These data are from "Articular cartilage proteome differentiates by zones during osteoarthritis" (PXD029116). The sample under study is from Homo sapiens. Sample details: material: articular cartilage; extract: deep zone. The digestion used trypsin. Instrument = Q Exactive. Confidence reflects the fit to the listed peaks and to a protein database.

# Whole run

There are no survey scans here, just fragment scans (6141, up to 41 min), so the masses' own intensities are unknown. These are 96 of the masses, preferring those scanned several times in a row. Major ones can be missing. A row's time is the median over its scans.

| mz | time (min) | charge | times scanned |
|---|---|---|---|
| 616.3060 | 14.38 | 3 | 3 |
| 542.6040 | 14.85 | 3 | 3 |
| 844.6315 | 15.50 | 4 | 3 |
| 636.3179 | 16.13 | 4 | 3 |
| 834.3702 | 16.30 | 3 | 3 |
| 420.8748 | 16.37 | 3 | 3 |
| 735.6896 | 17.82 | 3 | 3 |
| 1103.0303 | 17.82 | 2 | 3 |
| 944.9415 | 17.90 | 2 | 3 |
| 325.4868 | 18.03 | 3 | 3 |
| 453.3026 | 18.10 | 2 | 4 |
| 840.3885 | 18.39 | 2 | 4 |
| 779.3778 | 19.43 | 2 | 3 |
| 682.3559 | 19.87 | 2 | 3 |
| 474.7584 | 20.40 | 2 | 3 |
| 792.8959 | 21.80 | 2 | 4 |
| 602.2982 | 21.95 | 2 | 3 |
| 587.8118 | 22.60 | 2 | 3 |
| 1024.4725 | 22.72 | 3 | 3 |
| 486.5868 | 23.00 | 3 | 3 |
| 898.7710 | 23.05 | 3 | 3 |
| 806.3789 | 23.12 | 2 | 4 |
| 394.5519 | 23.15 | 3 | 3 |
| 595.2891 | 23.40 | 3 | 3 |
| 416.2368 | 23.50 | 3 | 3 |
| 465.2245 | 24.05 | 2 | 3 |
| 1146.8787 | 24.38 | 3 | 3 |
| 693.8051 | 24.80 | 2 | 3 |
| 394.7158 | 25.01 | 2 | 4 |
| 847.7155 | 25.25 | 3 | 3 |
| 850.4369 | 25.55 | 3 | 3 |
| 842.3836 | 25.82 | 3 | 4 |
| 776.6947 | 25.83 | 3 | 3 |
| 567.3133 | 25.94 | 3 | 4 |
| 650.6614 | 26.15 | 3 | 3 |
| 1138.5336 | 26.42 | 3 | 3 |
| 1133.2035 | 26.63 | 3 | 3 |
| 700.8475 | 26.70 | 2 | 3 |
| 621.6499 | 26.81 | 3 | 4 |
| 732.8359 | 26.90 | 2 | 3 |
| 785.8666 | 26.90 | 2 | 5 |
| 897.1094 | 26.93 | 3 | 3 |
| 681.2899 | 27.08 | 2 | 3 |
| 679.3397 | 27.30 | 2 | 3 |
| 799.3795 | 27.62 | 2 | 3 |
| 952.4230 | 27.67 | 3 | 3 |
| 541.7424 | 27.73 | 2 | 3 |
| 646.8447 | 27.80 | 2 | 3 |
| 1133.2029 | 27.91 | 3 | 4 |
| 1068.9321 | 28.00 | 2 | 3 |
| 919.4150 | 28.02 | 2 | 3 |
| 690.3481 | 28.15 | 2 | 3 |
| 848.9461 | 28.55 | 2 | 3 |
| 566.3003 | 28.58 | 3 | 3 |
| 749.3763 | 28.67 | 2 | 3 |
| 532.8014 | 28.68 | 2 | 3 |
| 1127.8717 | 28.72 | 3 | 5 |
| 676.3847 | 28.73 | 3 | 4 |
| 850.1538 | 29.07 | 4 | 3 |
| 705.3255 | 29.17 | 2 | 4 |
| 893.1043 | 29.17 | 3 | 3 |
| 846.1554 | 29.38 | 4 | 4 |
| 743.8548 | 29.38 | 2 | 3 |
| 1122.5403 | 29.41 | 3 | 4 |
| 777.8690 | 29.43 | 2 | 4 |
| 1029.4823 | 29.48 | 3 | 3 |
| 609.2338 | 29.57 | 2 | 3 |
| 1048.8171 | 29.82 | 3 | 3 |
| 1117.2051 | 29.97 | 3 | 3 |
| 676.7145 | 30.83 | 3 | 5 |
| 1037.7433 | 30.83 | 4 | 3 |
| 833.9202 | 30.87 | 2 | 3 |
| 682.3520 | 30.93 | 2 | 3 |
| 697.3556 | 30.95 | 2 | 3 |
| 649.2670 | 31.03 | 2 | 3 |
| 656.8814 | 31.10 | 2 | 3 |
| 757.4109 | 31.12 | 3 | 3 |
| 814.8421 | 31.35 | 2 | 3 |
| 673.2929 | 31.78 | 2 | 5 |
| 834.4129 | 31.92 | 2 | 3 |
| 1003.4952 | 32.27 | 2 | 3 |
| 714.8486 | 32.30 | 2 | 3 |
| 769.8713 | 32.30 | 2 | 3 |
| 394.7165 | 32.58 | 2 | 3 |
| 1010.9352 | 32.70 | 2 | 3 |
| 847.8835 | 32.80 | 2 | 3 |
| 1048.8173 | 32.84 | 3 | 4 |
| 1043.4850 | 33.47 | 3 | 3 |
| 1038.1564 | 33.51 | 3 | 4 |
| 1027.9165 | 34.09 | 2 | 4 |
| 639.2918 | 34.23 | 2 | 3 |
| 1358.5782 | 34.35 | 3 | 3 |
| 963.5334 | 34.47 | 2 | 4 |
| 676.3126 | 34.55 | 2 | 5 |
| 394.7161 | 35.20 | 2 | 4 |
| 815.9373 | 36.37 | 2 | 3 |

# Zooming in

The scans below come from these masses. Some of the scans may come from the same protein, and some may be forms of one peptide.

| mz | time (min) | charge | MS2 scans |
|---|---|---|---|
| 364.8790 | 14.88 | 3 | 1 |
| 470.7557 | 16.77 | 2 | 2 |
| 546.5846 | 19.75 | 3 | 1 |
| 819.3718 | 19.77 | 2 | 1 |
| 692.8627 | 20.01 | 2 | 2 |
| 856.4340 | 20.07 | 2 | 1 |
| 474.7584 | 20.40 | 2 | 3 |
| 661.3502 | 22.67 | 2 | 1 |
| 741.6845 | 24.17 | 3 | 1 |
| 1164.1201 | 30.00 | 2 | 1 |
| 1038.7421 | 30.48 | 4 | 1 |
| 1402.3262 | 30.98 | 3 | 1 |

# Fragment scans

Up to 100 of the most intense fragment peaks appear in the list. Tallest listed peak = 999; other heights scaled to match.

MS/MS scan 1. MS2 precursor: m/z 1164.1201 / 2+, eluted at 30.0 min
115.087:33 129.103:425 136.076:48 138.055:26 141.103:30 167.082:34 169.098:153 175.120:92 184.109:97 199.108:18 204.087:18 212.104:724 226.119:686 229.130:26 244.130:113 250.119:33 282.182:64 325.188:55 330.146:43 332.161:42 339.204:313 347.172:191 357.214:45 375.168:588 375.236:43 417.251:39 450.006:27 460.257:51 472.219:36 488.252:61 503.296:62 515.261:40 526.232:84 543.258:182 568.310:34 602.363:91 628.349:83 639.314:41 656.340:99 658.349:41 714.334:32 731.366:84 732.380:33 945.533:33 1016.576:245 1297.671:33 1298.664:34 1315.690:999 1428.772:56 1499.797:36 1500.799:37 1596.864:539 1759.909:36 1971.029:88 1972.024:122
Best candidate: [Carbamidomethyl]-VSLPNYPAIPSDATLEVQSLR
Confidence: leaning
Peak assignments:
- y12+, 1315.690
- internal PN, 212.104
- b2-H2O+, 226.119
- internal PNY, 375.168
- y15+, 1596.864
- a1+, 129.103
- b3-H2O+, 339.204
- y9+, 1016.576
- internal PNYPA, 543.258
- internal PA, 169.098
- y18+ iso1, 1972.024
- b2+, 244.130
- internal PNYPAI, 656.340
- internal PN-CO, 184.109
- y1+, 175.120
- y5+, 602.363
- y18+, 1971.029
- internal PAI, 282.182
- y4+, 503.296
- internal LPNY, 488.252
- y13+, 1428.772
- internal LPN, 325.188
- immonium Y, 136.076
- b3+, 357.214
- y3+, 375.236
- internal YPA, 332.161
- y12++, 658.349
- internal PNYP, 472.219
- b5+, 568.310
- y12-NH3+, 1298.664
- y8+, 945.533
- y12-H2O+, 1297.671
- internal PA-CO, 141.103

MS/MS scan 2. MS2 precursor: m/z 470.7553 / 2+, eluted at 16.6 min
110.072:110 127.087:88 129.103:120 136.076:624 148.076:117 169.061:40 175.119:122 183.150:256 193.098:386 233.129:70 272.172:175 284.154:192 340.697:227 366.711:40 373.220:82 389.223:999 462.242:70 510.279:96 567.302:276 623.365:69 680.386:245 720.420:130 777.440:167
Best candidate: YPIH[Carbamidomethyl]TPR
Confidence: fairly confident
Peak assignments:
- y6++, 389.223
- immonium Y, 136.076
- y4+, 567.302
- y5+, 680.386
- y5++, 340.697
- y4++, 284.154
- y2+, 272.172
- y6+, 777.440
- y1+, 175.119
- immonium H, 110.072
- y3+, 373.220
- parent-NH3++, 462.242
- a2+, 233.129

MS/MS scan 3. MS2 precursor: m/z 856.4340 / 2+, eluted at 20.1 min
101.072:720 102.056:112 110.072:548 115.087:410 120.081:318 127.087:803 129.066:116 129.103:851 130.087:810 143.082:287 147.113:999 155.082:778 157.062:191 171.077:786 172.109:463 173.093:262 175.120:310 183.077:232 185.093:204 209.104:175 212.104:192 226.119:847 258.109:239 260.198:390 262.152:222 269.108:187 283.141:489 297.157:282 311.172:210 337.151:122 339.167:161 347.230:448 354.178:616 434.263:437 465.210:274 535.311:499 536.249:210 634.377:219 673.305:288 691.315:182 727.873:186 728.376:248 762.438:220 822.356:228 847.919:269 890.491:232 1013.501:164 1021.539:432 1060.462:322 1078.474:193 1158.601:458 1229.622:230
Best candidate: EAGPQAHMQQVTSSLK
Confidence: fairly confident
Peak assignments:
- y1+, 147.113
- y1-H2O+, 129.103
- internal PQ, 226.119
- y1-NH3+, 130.087
- internal GP-CO, 127.087
- internal GP, 155.082
- immonium Q, 101.072
- internal AGPQ, 354.178
- immonium H, 110.072
- y5+, 535.311
- internal GPQ, 283.141
- y10+, 1158.601
- y3+, 347.230
- y4+, 434.263
- y9+, 1021.539
- y2+, 260.198
- b10-H2O+, 1060.462
- b7-H2O+, 673.305
- internal PQA, 297.157
- b5-H2O+, 465.210
- parent-NH3++, 847.919
- a2+, 173.093
- y13++ iso1, 728.376
- b3+, 258.109
- b2-H2O+, 183.077
- y8+, 890.491
- y11+, 1229.622
- b8+, 822.356
- y7+, 762.438
- y6+, 634.377
- b6-H2O+, 536.249
- b10+, 1078.474
- internal HM, 269.108
- y13++, 727.873
- b7+, 691.315
- internal AH, 209.104
- b4-H2O+, 337.151
- internal AG, 129.066
- a1+, 102.056

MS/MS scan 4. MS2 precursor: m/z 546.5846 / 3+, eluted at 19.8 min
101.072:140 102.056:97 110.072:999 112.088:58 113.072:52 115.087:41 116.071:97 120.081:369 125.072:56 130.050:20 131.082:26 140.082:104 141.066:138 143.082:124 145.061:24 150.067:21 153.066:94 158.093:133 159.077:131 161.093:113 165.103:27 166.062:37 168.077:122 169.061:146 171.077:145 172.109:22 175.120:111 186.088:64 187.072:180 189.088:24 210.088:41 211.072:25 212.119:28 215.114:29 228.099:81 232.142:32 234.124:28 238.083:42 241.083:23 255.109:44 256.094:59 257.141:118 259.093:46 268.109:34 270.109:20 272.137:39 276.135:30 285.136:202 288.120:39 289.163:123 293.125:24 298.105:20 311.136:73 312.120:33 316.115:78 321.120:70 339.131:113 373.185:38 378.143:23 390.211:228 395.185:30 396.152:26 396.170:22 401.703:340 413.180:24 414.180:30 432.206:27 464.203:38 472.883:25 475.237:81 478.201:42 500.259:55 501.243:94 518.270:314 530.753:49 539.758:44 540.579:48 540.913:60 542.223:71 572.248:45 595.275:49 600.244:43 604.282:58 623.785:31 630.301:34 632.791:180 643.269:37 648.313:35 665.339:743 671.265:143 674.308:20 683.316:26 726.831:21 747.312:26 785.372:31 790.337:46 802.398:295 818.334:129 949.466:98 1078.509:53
Best candidate: QGSTGEEFHFQTGGR
Confidence: confident
Peak assignments:
- immonium H, 110.072
- y6+, 665.339
- immonium F, 120.081
- y7++, 401.703
- y5+, 518.270
- y7+, 802.398
- y4+, 390.211
- internal FH, 285.136
- internal GE, 187.072
- y11++, 632.791
- b2-NH3+, 169.061
- internal ST-H2O, 171.077
- b7-H2O+, 671.265
- a1+, 101.072
- internal TG-H2O, 141.066
- a2+, 158.093
- internal TG, 159.077
- b8-H2O+, 818.334
- y3+, 289.163
- b2-H2O+, 168.077
- internal FH-CO, 257.141
- internal ST-CO, 161.093
- y1+, 175.120
- y8+, 949.466
- immonium E, 102.056
- y5-NH3+, 501.243
- y8++, 475.237
- internal GEE, 316.115
- b6-H2O+, 542.223
- b2+, 186.088
- parent-NH3+++, 540.913
- b3-NH3+, 256.094
- y10++, 604.282
- immonium R-NH3, 112.088
- y5-H2O+, 500.259
- y9+, 1078.509
- y9-H2O++, 530.753
- y10-H2O++, 595.275
- parent-H2O+++, 540.579
- internal EE, 259.093
- y9++, 539.758
- b3-H2O+, 255.109
- b9-H2O++, 478.201
- internal TGE, 288.120
- y3-NH3+, 272.137
- y4-NH3+, 373.185
- y6-NH3+, 648.313
- y2+, 232.142
- y11-H2O++, 623.785
- y7-NH3+, 785.372
- internal FQ, 276.135
- internal EFH, 414.180
- y2-NH3+, 215.114
- internal FHF, 432.206
- internal TG-CO, 131.082
- y12++, 683.316
- internal GS, 145.061
- internal ST, 189.088
- b5-H2O+, 413.180
- internal EE-H2O, 241.083
- internal EFH-H2O, 396.170
- y13++, 726.831
- internal GEE-H2O, 298.105
- y12-H2O++, 674.308
- internal TGE-H2O, 270.109

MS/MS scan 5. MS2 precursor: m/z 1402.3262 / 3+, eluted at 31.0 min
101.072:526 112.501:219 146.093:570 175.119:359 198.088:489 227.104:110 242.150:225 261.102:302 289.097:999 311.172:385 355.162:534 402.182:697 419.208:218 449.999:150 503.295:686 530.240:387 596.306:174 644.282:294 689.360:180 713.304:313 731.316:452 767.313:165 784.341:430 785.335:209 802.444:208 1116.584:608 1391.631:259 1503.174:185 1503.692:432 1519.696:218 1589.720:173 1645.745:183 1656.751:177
Best candidate: [Carbamidomethyl]-AC[Carbamidomethyl]LQNSAIIATPEQLQAAYEDGFHQC[Carbamidomethyl]DAGWLADQTVR
Confidence: tentative
Peak assignments:
- b2+, 289.097
- b3+, 402.182
- y4+, 503.295
- y10+, 1116.584
- internal PEQ, 355.162
- a1+, 101.072
- b6+, 731.316
- b7-H2O+, 784.341
- b4+, 530.240
- y1+, 175.119
- b6-H2O+, 713.304
- a2+, 261.102
- b5+, 644.282
- y12+, 1391.631
- internal LQ, 242.150
- y13+, 1519.696
- y7+, 802.444
- y26++, 1503.174
- y6+, 689.360
- y14+, 1656.751
- internal PEQLQ, 596.306
- internal PE, 227.104

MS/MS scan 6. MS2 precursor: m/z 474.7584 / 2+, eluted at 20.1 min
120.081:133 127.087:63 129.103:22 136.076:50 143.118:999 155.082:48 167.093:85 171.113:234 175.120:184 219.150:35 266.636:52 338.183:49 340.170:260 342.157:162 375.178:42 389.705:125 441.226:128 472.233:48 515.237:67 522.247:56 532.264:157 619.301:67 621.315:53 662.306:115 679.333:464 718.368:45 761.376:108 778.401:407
Best candidate: GIVFH[Carbamidomethyl]YR
Confidence: fairly confident
Peak assignments:
- a2+, 143.118
- y4+, 679.333
- y5+, 778.401
- y4++, 340.170
- b2+, 171.113
- y1+, 175.120
- internal FH[Carbamidomethyl], 342.157
- y3+, 532.264
- immonium F, 120.081
- internal VFH[Carbamidomethyl], 441.226
- y5++, 389.705
- y4-NH3+, 662.306
- y5-NH3+, 761.376
- y3-NH3+, 515.237
- immonium Y, 136.076
- y2+, 338.183

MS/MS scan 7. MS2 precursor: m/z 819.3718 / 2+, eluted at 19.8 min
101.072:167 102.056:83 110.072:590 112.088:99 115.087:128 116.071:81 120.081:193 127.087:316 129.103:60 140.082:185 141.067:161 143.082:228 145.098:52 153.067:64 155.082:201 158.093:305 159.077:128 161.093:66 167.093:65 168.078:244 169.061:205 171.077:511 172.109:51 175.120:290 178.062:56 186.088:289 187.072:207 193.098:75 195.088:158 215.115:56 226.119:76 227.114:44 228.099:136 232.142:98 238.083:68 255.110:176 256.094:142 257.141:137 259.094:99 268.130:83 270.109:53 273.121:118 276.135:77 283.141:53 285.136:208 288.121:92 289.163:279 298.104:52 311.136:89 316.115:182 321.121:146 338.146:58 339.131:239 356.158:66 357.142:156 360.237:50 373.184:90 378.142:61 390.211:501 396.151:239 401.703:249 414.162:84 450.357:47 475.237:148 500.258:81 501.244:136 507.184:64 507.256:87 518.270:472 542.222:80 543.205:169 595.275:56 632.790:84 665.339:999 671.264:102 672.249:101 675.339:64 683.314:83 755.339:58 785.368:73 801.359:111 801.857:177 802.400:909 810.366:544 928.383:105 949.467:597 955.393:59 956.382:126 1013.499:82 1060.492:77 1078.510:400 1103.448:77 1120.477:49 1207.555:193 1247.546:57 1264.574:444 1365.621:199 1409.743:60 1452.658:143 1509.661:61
The same neutral mass as scan 4, in a different charge state and at about the same time. The peaks in common include scan 4's y6+, y7+, y7++, y8+, y8++, y9+, y11++ and y12++.
Best candidate: QGSTGEEFHFQTGGR
Confidence: confident
Peak assignments:
- y6+, 665.339
- y7+, 802.400
- y8+, 949.467
- immonium H, 110.072
- parent-H2O++, 810.366
- y4+, 390.211
- y5+, 518.270
- y11+, 1264.574
- y9+, 1078.510
- a2+, 158.093
- y1+, 175.120
- b2+, 186.088
- y3+, 289.163
- y7++, 401.703
- b2-H2O+, 168.078
- internal FH, 285.136
- internal GE, 187.072
- b2-NH3+, 169.061
- y12+, 1365.621
- immonium F, 120.081
- y10+, 1207.555
- internal GEE, 316.115
- b3-H2O+, 255.110
- b6-NH3+, 543.205
- a1+, 101.072
- internal TG-H2O, 141.067
- b4-NH3+, 357.142
- y8++, 475.237
- y13+, 1452.658
- b3-NH3+, 256.094
- internal FH-CO, 257.141
- y5-NH3+, 501.244
- internal TG, 159.077
- b9-NH3+, 956.382
- b3+, 273.121
- b7-H2O+, 671.264
- b7-NH3+, 672.249
- internal EE, 259.094
- immonium R-NH3, 112.088
- y2+, 232.142
- internal TGE, 288.121
- y4-NH3+, 373.184
- y11++, 632.790
- b5-NH3+, 414.162
- immonium E, 102.056
- y12++, 683.314
- y5-H2O+, 500.258
- b6-H2O+, 542.222
- internal FQ, 276.135
- b10-NH3+, 1103.448
- y9-H2O+, 1060.492
- y7-NH3+, 785.368
- b4-H2O+, 356.158
- b9-H2O+, 955.393
- y14++, 755.339
- y11-NH3+, 1247.546
- y2-NH3+, 215.115
- y10-H2O++, 595.275
- internal TGE-H2O, 270.109
- internal GEE-H2O, 298.104
- b10+, 1120.477

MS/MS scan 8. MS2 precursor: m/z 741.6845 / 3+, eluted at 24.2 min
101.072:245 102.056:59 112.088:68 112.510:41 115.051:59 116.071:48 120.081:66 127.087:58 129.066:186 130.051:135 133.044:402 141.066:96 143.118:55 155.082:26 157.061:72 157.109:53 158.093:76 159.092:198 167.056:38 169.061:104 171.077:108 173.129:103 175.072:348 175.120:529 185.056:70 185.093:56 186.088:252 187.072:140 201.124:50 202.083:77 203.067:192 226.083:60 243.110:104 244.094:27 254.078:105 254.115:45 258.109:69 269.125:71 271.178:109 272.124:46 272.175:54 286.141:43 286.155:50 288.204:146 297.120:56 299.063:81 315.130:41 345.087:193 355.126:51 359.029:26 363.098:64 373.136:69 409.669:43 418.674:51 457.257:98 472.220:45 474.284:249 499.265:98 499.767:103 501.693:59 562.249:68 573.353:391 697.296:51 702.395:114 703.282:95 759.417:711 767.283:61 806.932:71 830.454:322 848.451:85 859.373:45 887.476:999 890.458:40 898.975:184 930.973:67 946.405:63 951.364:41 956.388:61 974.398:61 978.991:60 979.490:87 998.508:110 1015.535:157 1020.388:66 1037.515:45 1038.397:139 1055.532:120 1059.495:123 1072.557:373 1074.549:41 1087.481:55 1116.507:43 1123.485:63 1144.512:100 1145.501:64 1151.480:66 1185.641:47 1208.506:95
Best candidate: DSC[Carbamidomethyl]TM[Oxidation]RPSSLGQGAGEVWLR
Confidence: confident
Peak assignments:
- y8+, 887.476
- y6+, 759.417
- y1+, 175.120
- immonium C(cam), 133.044
- y4+, 573.353
- y10+, 1072.557
- a2+, 175.072
- y7+, 830.454
- internal GQ, 186.088
- y3+, 474.284
- immonium Q, 101.072
- immonium W, 159.092
- b3-H2O+, 345.087
- b2+, 203.067
- internal GA, 129.066
- y17-CH4SO++, 898.975
- y9+, 1015.535
- y2+, 288.204
- internal GE, 187.072
- b9+, 1038.397
- y10-NH3+, 1055.532
- y5+, 702.395
- y9-NH3+, 998.508
- y2-NH3+, 271.178
- internal GE-H2O, 169.061
- internal GQG, 243.110
- y9-H2O++ iso1, 499.767
- internal SL-CO, 173.129
- b11-CH4SO+, 1144.512
- y9-H2O++, 499.265
- y3-NH3+, 457.257
- b6-CH4SO+, 703.282
- b11+, 1208.506
- y1-NH3+, 158.093
- y15++, 806.932
- b2-H2O+, 185.056
- internal AGE, 258.109
- immonium R-NH3, 112.088
- y17++, 930.973
- b9-H2O+, 1020.388
- b10+, 1151.480
- b3+, 363.098
- a10+, 1123.485
- b9-CH4SO+, 974.398
- b6+, 767.283
- immonium E, 102.056
- internal PS, 185.093
- b10-CH4SO+, 1087.481
- y1-H2O+, 157.109
- b13++, 697.296
- internal SL, 201.124
- internal VW, 286.155
- y11+, 1185.641
- internal PSS, 272.124
- internal PSS-H2O, 254.115
- internal GEVW, 472.220
- internal GEV, 286.141
- internal GAGE, 315.130
- b8+, 951.364

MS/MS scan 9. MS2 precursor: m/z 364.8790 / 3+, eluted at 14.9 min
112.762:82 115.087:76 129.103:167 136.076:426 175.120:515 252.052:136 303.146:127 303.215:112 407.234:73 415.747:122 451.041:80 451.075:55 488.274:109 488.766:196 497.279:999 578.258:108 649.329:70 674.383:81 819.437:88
Best candidate: VYREELKR
Confidence: confident
Peak assignments:
- y7++, 497.279
- y1+, 175.120
- immonium Y, 136.076
- y7-NH3++, 488.766
- y6++, 415.747
- y2+, 303.215
- y7-H2O++, 488.274
- internal YREE, 578.258
- y5+, 674.383
- y6-NH3++, 407.234

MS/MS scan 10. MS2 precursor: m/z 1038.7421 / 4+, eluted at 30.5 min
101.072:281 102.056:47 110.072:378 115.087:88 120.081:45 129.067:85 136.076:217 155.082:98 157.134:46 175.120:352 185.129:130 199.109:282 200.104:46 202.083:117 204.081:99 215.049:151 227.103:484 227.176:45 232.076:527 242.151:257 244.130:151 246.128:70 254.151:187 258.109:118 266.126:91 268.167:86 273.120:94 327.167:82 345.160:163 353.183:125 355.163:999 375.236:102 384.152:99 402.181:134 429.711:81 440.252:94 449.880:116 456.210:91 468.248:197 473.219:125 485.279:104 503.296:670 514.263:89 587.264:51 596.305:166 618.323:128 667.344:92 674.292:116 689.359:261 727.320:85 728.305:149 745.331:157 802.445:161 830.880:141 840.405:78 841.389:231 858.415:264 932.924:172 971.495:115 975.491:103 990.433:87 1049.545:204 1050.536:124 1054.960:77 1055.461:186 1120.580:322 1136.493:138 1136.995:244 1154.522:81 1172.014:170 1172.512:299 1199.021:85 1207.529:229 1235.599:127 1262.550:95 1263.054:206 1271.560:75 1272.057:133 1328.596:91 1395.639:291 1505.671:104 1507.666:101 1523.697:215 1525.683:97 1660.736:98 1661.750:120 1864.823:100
Best candidate: AC[Carbamidomethyl]LQNSAIIATPEQLQAAYEDGFHQC[Carbamidomethyl]DAGW[Trp->Kynurenin]LADQTVR
Confidence: fairly confident
Peak assignments:
- internal PEQ, 355.163
- y4+, 503.296
- b2+, 232.076
- internal PE, 227.103
- immonium H, 110.072
- y1+, 175.120
- y10+, 1120.580
- y20++ iso1, 1172.512
- y12+, 1395.639
- internal TP, 199.109
- immonium Q, 101.072
- b8+, 858.415
- y6+, 689.359
- internal LQ, 242.151
- y19++ iso1, 1136.995
- b8-NH3+, 841.389
- y21++, 1207.529
- immonium Y, 136.076
- y13+, 1523.697
- y22-NH3++, 1263.054
- y9+, 1049.545
- internal PEQL, 468.248
- y18++ iso1, 1055.461
- y16++, 932.924
- y20++, 1172.014
- internal PEQLQ, 596.305
- b3+, 345.160
- y7+, 802.445
- b7+, 745.331
- b7-NH3+, 728.305
- y14++, 830.880
- y19++, 1136.493
- internal C[Carbamidomethyl]LQ, 402.181
- y22++ iso1, 1272.057
- internal AI, 185.129
- y5+, 618.323
- y11+, 1235.599
- b4+, 473.219
- internal EQ, 258.109
- internal NS, 202.083
- b6+, 674.292
- b9+, 971.495
- y13-H2O+, 1505.671
- y4-H2O+, 485.279
- y8-NH3+, 975.491
- y3+, 375.236
- b27-H2O++, 1507.666
- a2+, 204.081
- y22-H2O++, 1262.550
- internal NSA, 273.120
- internal PEQLQA, 667.344
- internal TPEQ, 456.210
- internal HQ, 266.126
- y17++, 990.433
- b7-H2O+, 727.320
- internal AG, 129.067
- y21-NH3++, 1199.021
- b8-H2O+, 840.405
- y18++, 1054.960
- y22++, 1271.560
- b5+, 587.264
- immonium E, 102.056
- internal AI-CO, 157.134
- internal QA, 200.104
- immonium F, 120.081
- internal II, 227.176

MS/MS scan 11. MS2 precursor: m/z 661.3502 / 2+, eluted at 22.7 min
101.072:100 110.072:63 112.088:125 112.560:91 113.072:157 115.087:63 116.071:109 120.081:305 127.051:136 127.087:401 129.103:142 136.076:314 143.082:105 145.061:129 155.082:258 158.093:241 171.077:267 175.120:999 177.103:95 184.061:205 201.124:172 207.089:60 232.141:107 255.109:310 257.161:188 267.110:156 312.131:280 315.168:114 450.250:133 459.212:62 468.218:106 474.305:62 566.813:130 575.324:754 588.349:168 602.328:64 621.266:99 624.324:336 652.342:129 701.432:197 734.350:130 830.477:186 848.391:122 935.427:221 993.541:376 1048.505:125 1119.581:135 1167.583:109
Best candidate: [Carbamidomethyl]-DRYEINSLVR
Confidence: leaning
Other possibilities: D[Carbamidomethyl]RYEINSLVR [doubtful]
Peak assignments (top candidate):
- y1+, 175.120
- y9++, 575.324
- y8+, 993.541
- immonium Y, 136.076
- b2-NH3+, 312.131
- y1-NH3+, 158.093
- b7+, 935.427
- y6+, 701.432
- y2-NH3+, 257.161
- y7+, 830.477
- internal SL, 201.124
- y5+, 588.349
- y9-NH3++, 566.813
- b5+, 734.350
- a1+, 145.061
- parent-H2O++, 652.342
- immonium R-NH3, 112.088
- b8+, 1048.505
- b6+, 848.391
- internal INS, 315.168
- b7++, 468.218
- b4+, 621.266
- b7-H2O++, 459.212
- y4+, 474.305

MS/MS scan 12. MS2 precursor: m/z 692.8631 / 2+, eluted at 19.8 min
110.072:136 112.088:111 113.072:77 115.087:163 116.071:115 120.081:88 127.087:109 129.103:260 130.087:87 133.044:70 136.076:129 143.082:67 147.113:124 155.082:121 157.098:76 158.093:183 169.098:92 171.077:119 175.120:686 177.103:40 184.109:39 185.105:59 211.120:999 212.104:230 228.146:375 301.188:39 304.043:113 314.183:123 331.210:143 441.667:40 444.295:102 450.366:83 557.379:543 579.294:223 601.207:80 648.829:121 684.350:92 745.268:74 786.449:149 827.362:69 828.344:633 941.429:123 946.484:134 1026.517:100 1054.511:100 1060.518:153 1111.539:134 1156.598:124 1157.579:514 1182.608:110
Best candidate: ARPNC[Carbamidomethyl]GGN[Deamidated]LLGVR
Confidence: confident
Peak assignments:
- b2-NH3+, 211.120
- y1+, 175.120
- b8+, 828.344
- y5+, 557.379
- y11+, 1157.579
- b2+, 228.146
- internal GV-CO, 129.103
- internal PN, 212.104
- y11++, 579.294
- y1-NH3+, 158.093
- y10+, 1060.518
- y8+, 786.449
- y3+, 331.210
- b11+, 1111.539
- y9+, 946.484
- b9+, 941.429
- y3-NH3+, 314.183
- y12-NH3++, 648.829
- immonium R-NH3, 112.088
- y4+, 444.295
- a10+, 1026.517
- b10+, 1054.511
- parent-NH3++, 684.350
- internal PNC[Carbamidomethyl]GGN[Deamidated], 601.207
- internal GV, 157.098
- immonium C(cam), 133.044
- internal PN-CO, 184.109

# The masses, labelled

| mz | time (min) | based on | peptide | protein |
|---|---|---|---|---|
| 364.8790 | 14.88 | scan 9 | VYREELKR | ANXA1 |
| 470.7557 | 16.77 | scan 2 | YPIH[Carbamidomethyl]TPR | ACAN |
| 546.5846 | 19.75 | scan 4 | QGSTGEEFHFQTGGR | FGFBP2 |
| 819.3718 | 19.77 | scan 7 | QGSTGEEFHFQTGGR | FGFBP2 |
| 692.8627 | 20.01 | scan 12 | ARPNC[Carbamidomethyl]GGN[Deamidated]LLGVR | ACAN |
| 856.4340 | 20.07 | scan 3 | EAGPQAHMQQVTSSLK | FGFBP2 |
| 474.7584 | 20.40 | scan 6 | GIVFH[Carbamidomethyl]YR | ACAN |
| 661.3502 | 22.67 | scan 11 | [Carbamidomethyl]-DRYEINSLVR (site uncertain) | ACAN |
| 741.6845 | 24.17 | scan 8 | DSC[Carbamidomethyl]TM[Oxidation]RPSSLGQGAGEVWLR | FGFBP2 |
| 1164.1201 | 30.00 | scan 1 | [Carbamidomethyl]-VSLPNYPAIPSDATLEVQSLR (uncertain) | ACAN, if the peptide is right |
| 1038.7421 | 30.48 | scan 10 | AC[Carbamidomethyl]LQNSAIIATPEQLQAAYEDGFHQC[Carbamidomethyl]DAGW[Trp->Kynurenin]LADQTVR | ACAN |
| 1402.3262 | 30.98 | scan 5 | [Carbamidomethyl]-AC[Carbamidomethyl]LQNSAIIATPEQLQAAYEDGFHQC[Carbamidomethyl]DAGWLADQTVR (only a guess) | ACAN, if the peptide is right |

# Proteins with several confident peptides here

- Scans 2, 6, 10, 11 and 12: 5 peptides of Aggrecan core protein (ACAN, P16112). These scans cover residues 152-158, 174-217, 314-326 and 2464-2473 of its 2530 residues. Scans 1 and 5 may belong here too.
- Scans 3, 4, 7 and 8: 3 peptides of Fibroblast growth factor-binding protein 2 (FGFBP2, Q9BYJ0). These scans cover residues 26-60 and 119-134 of its 223 residues.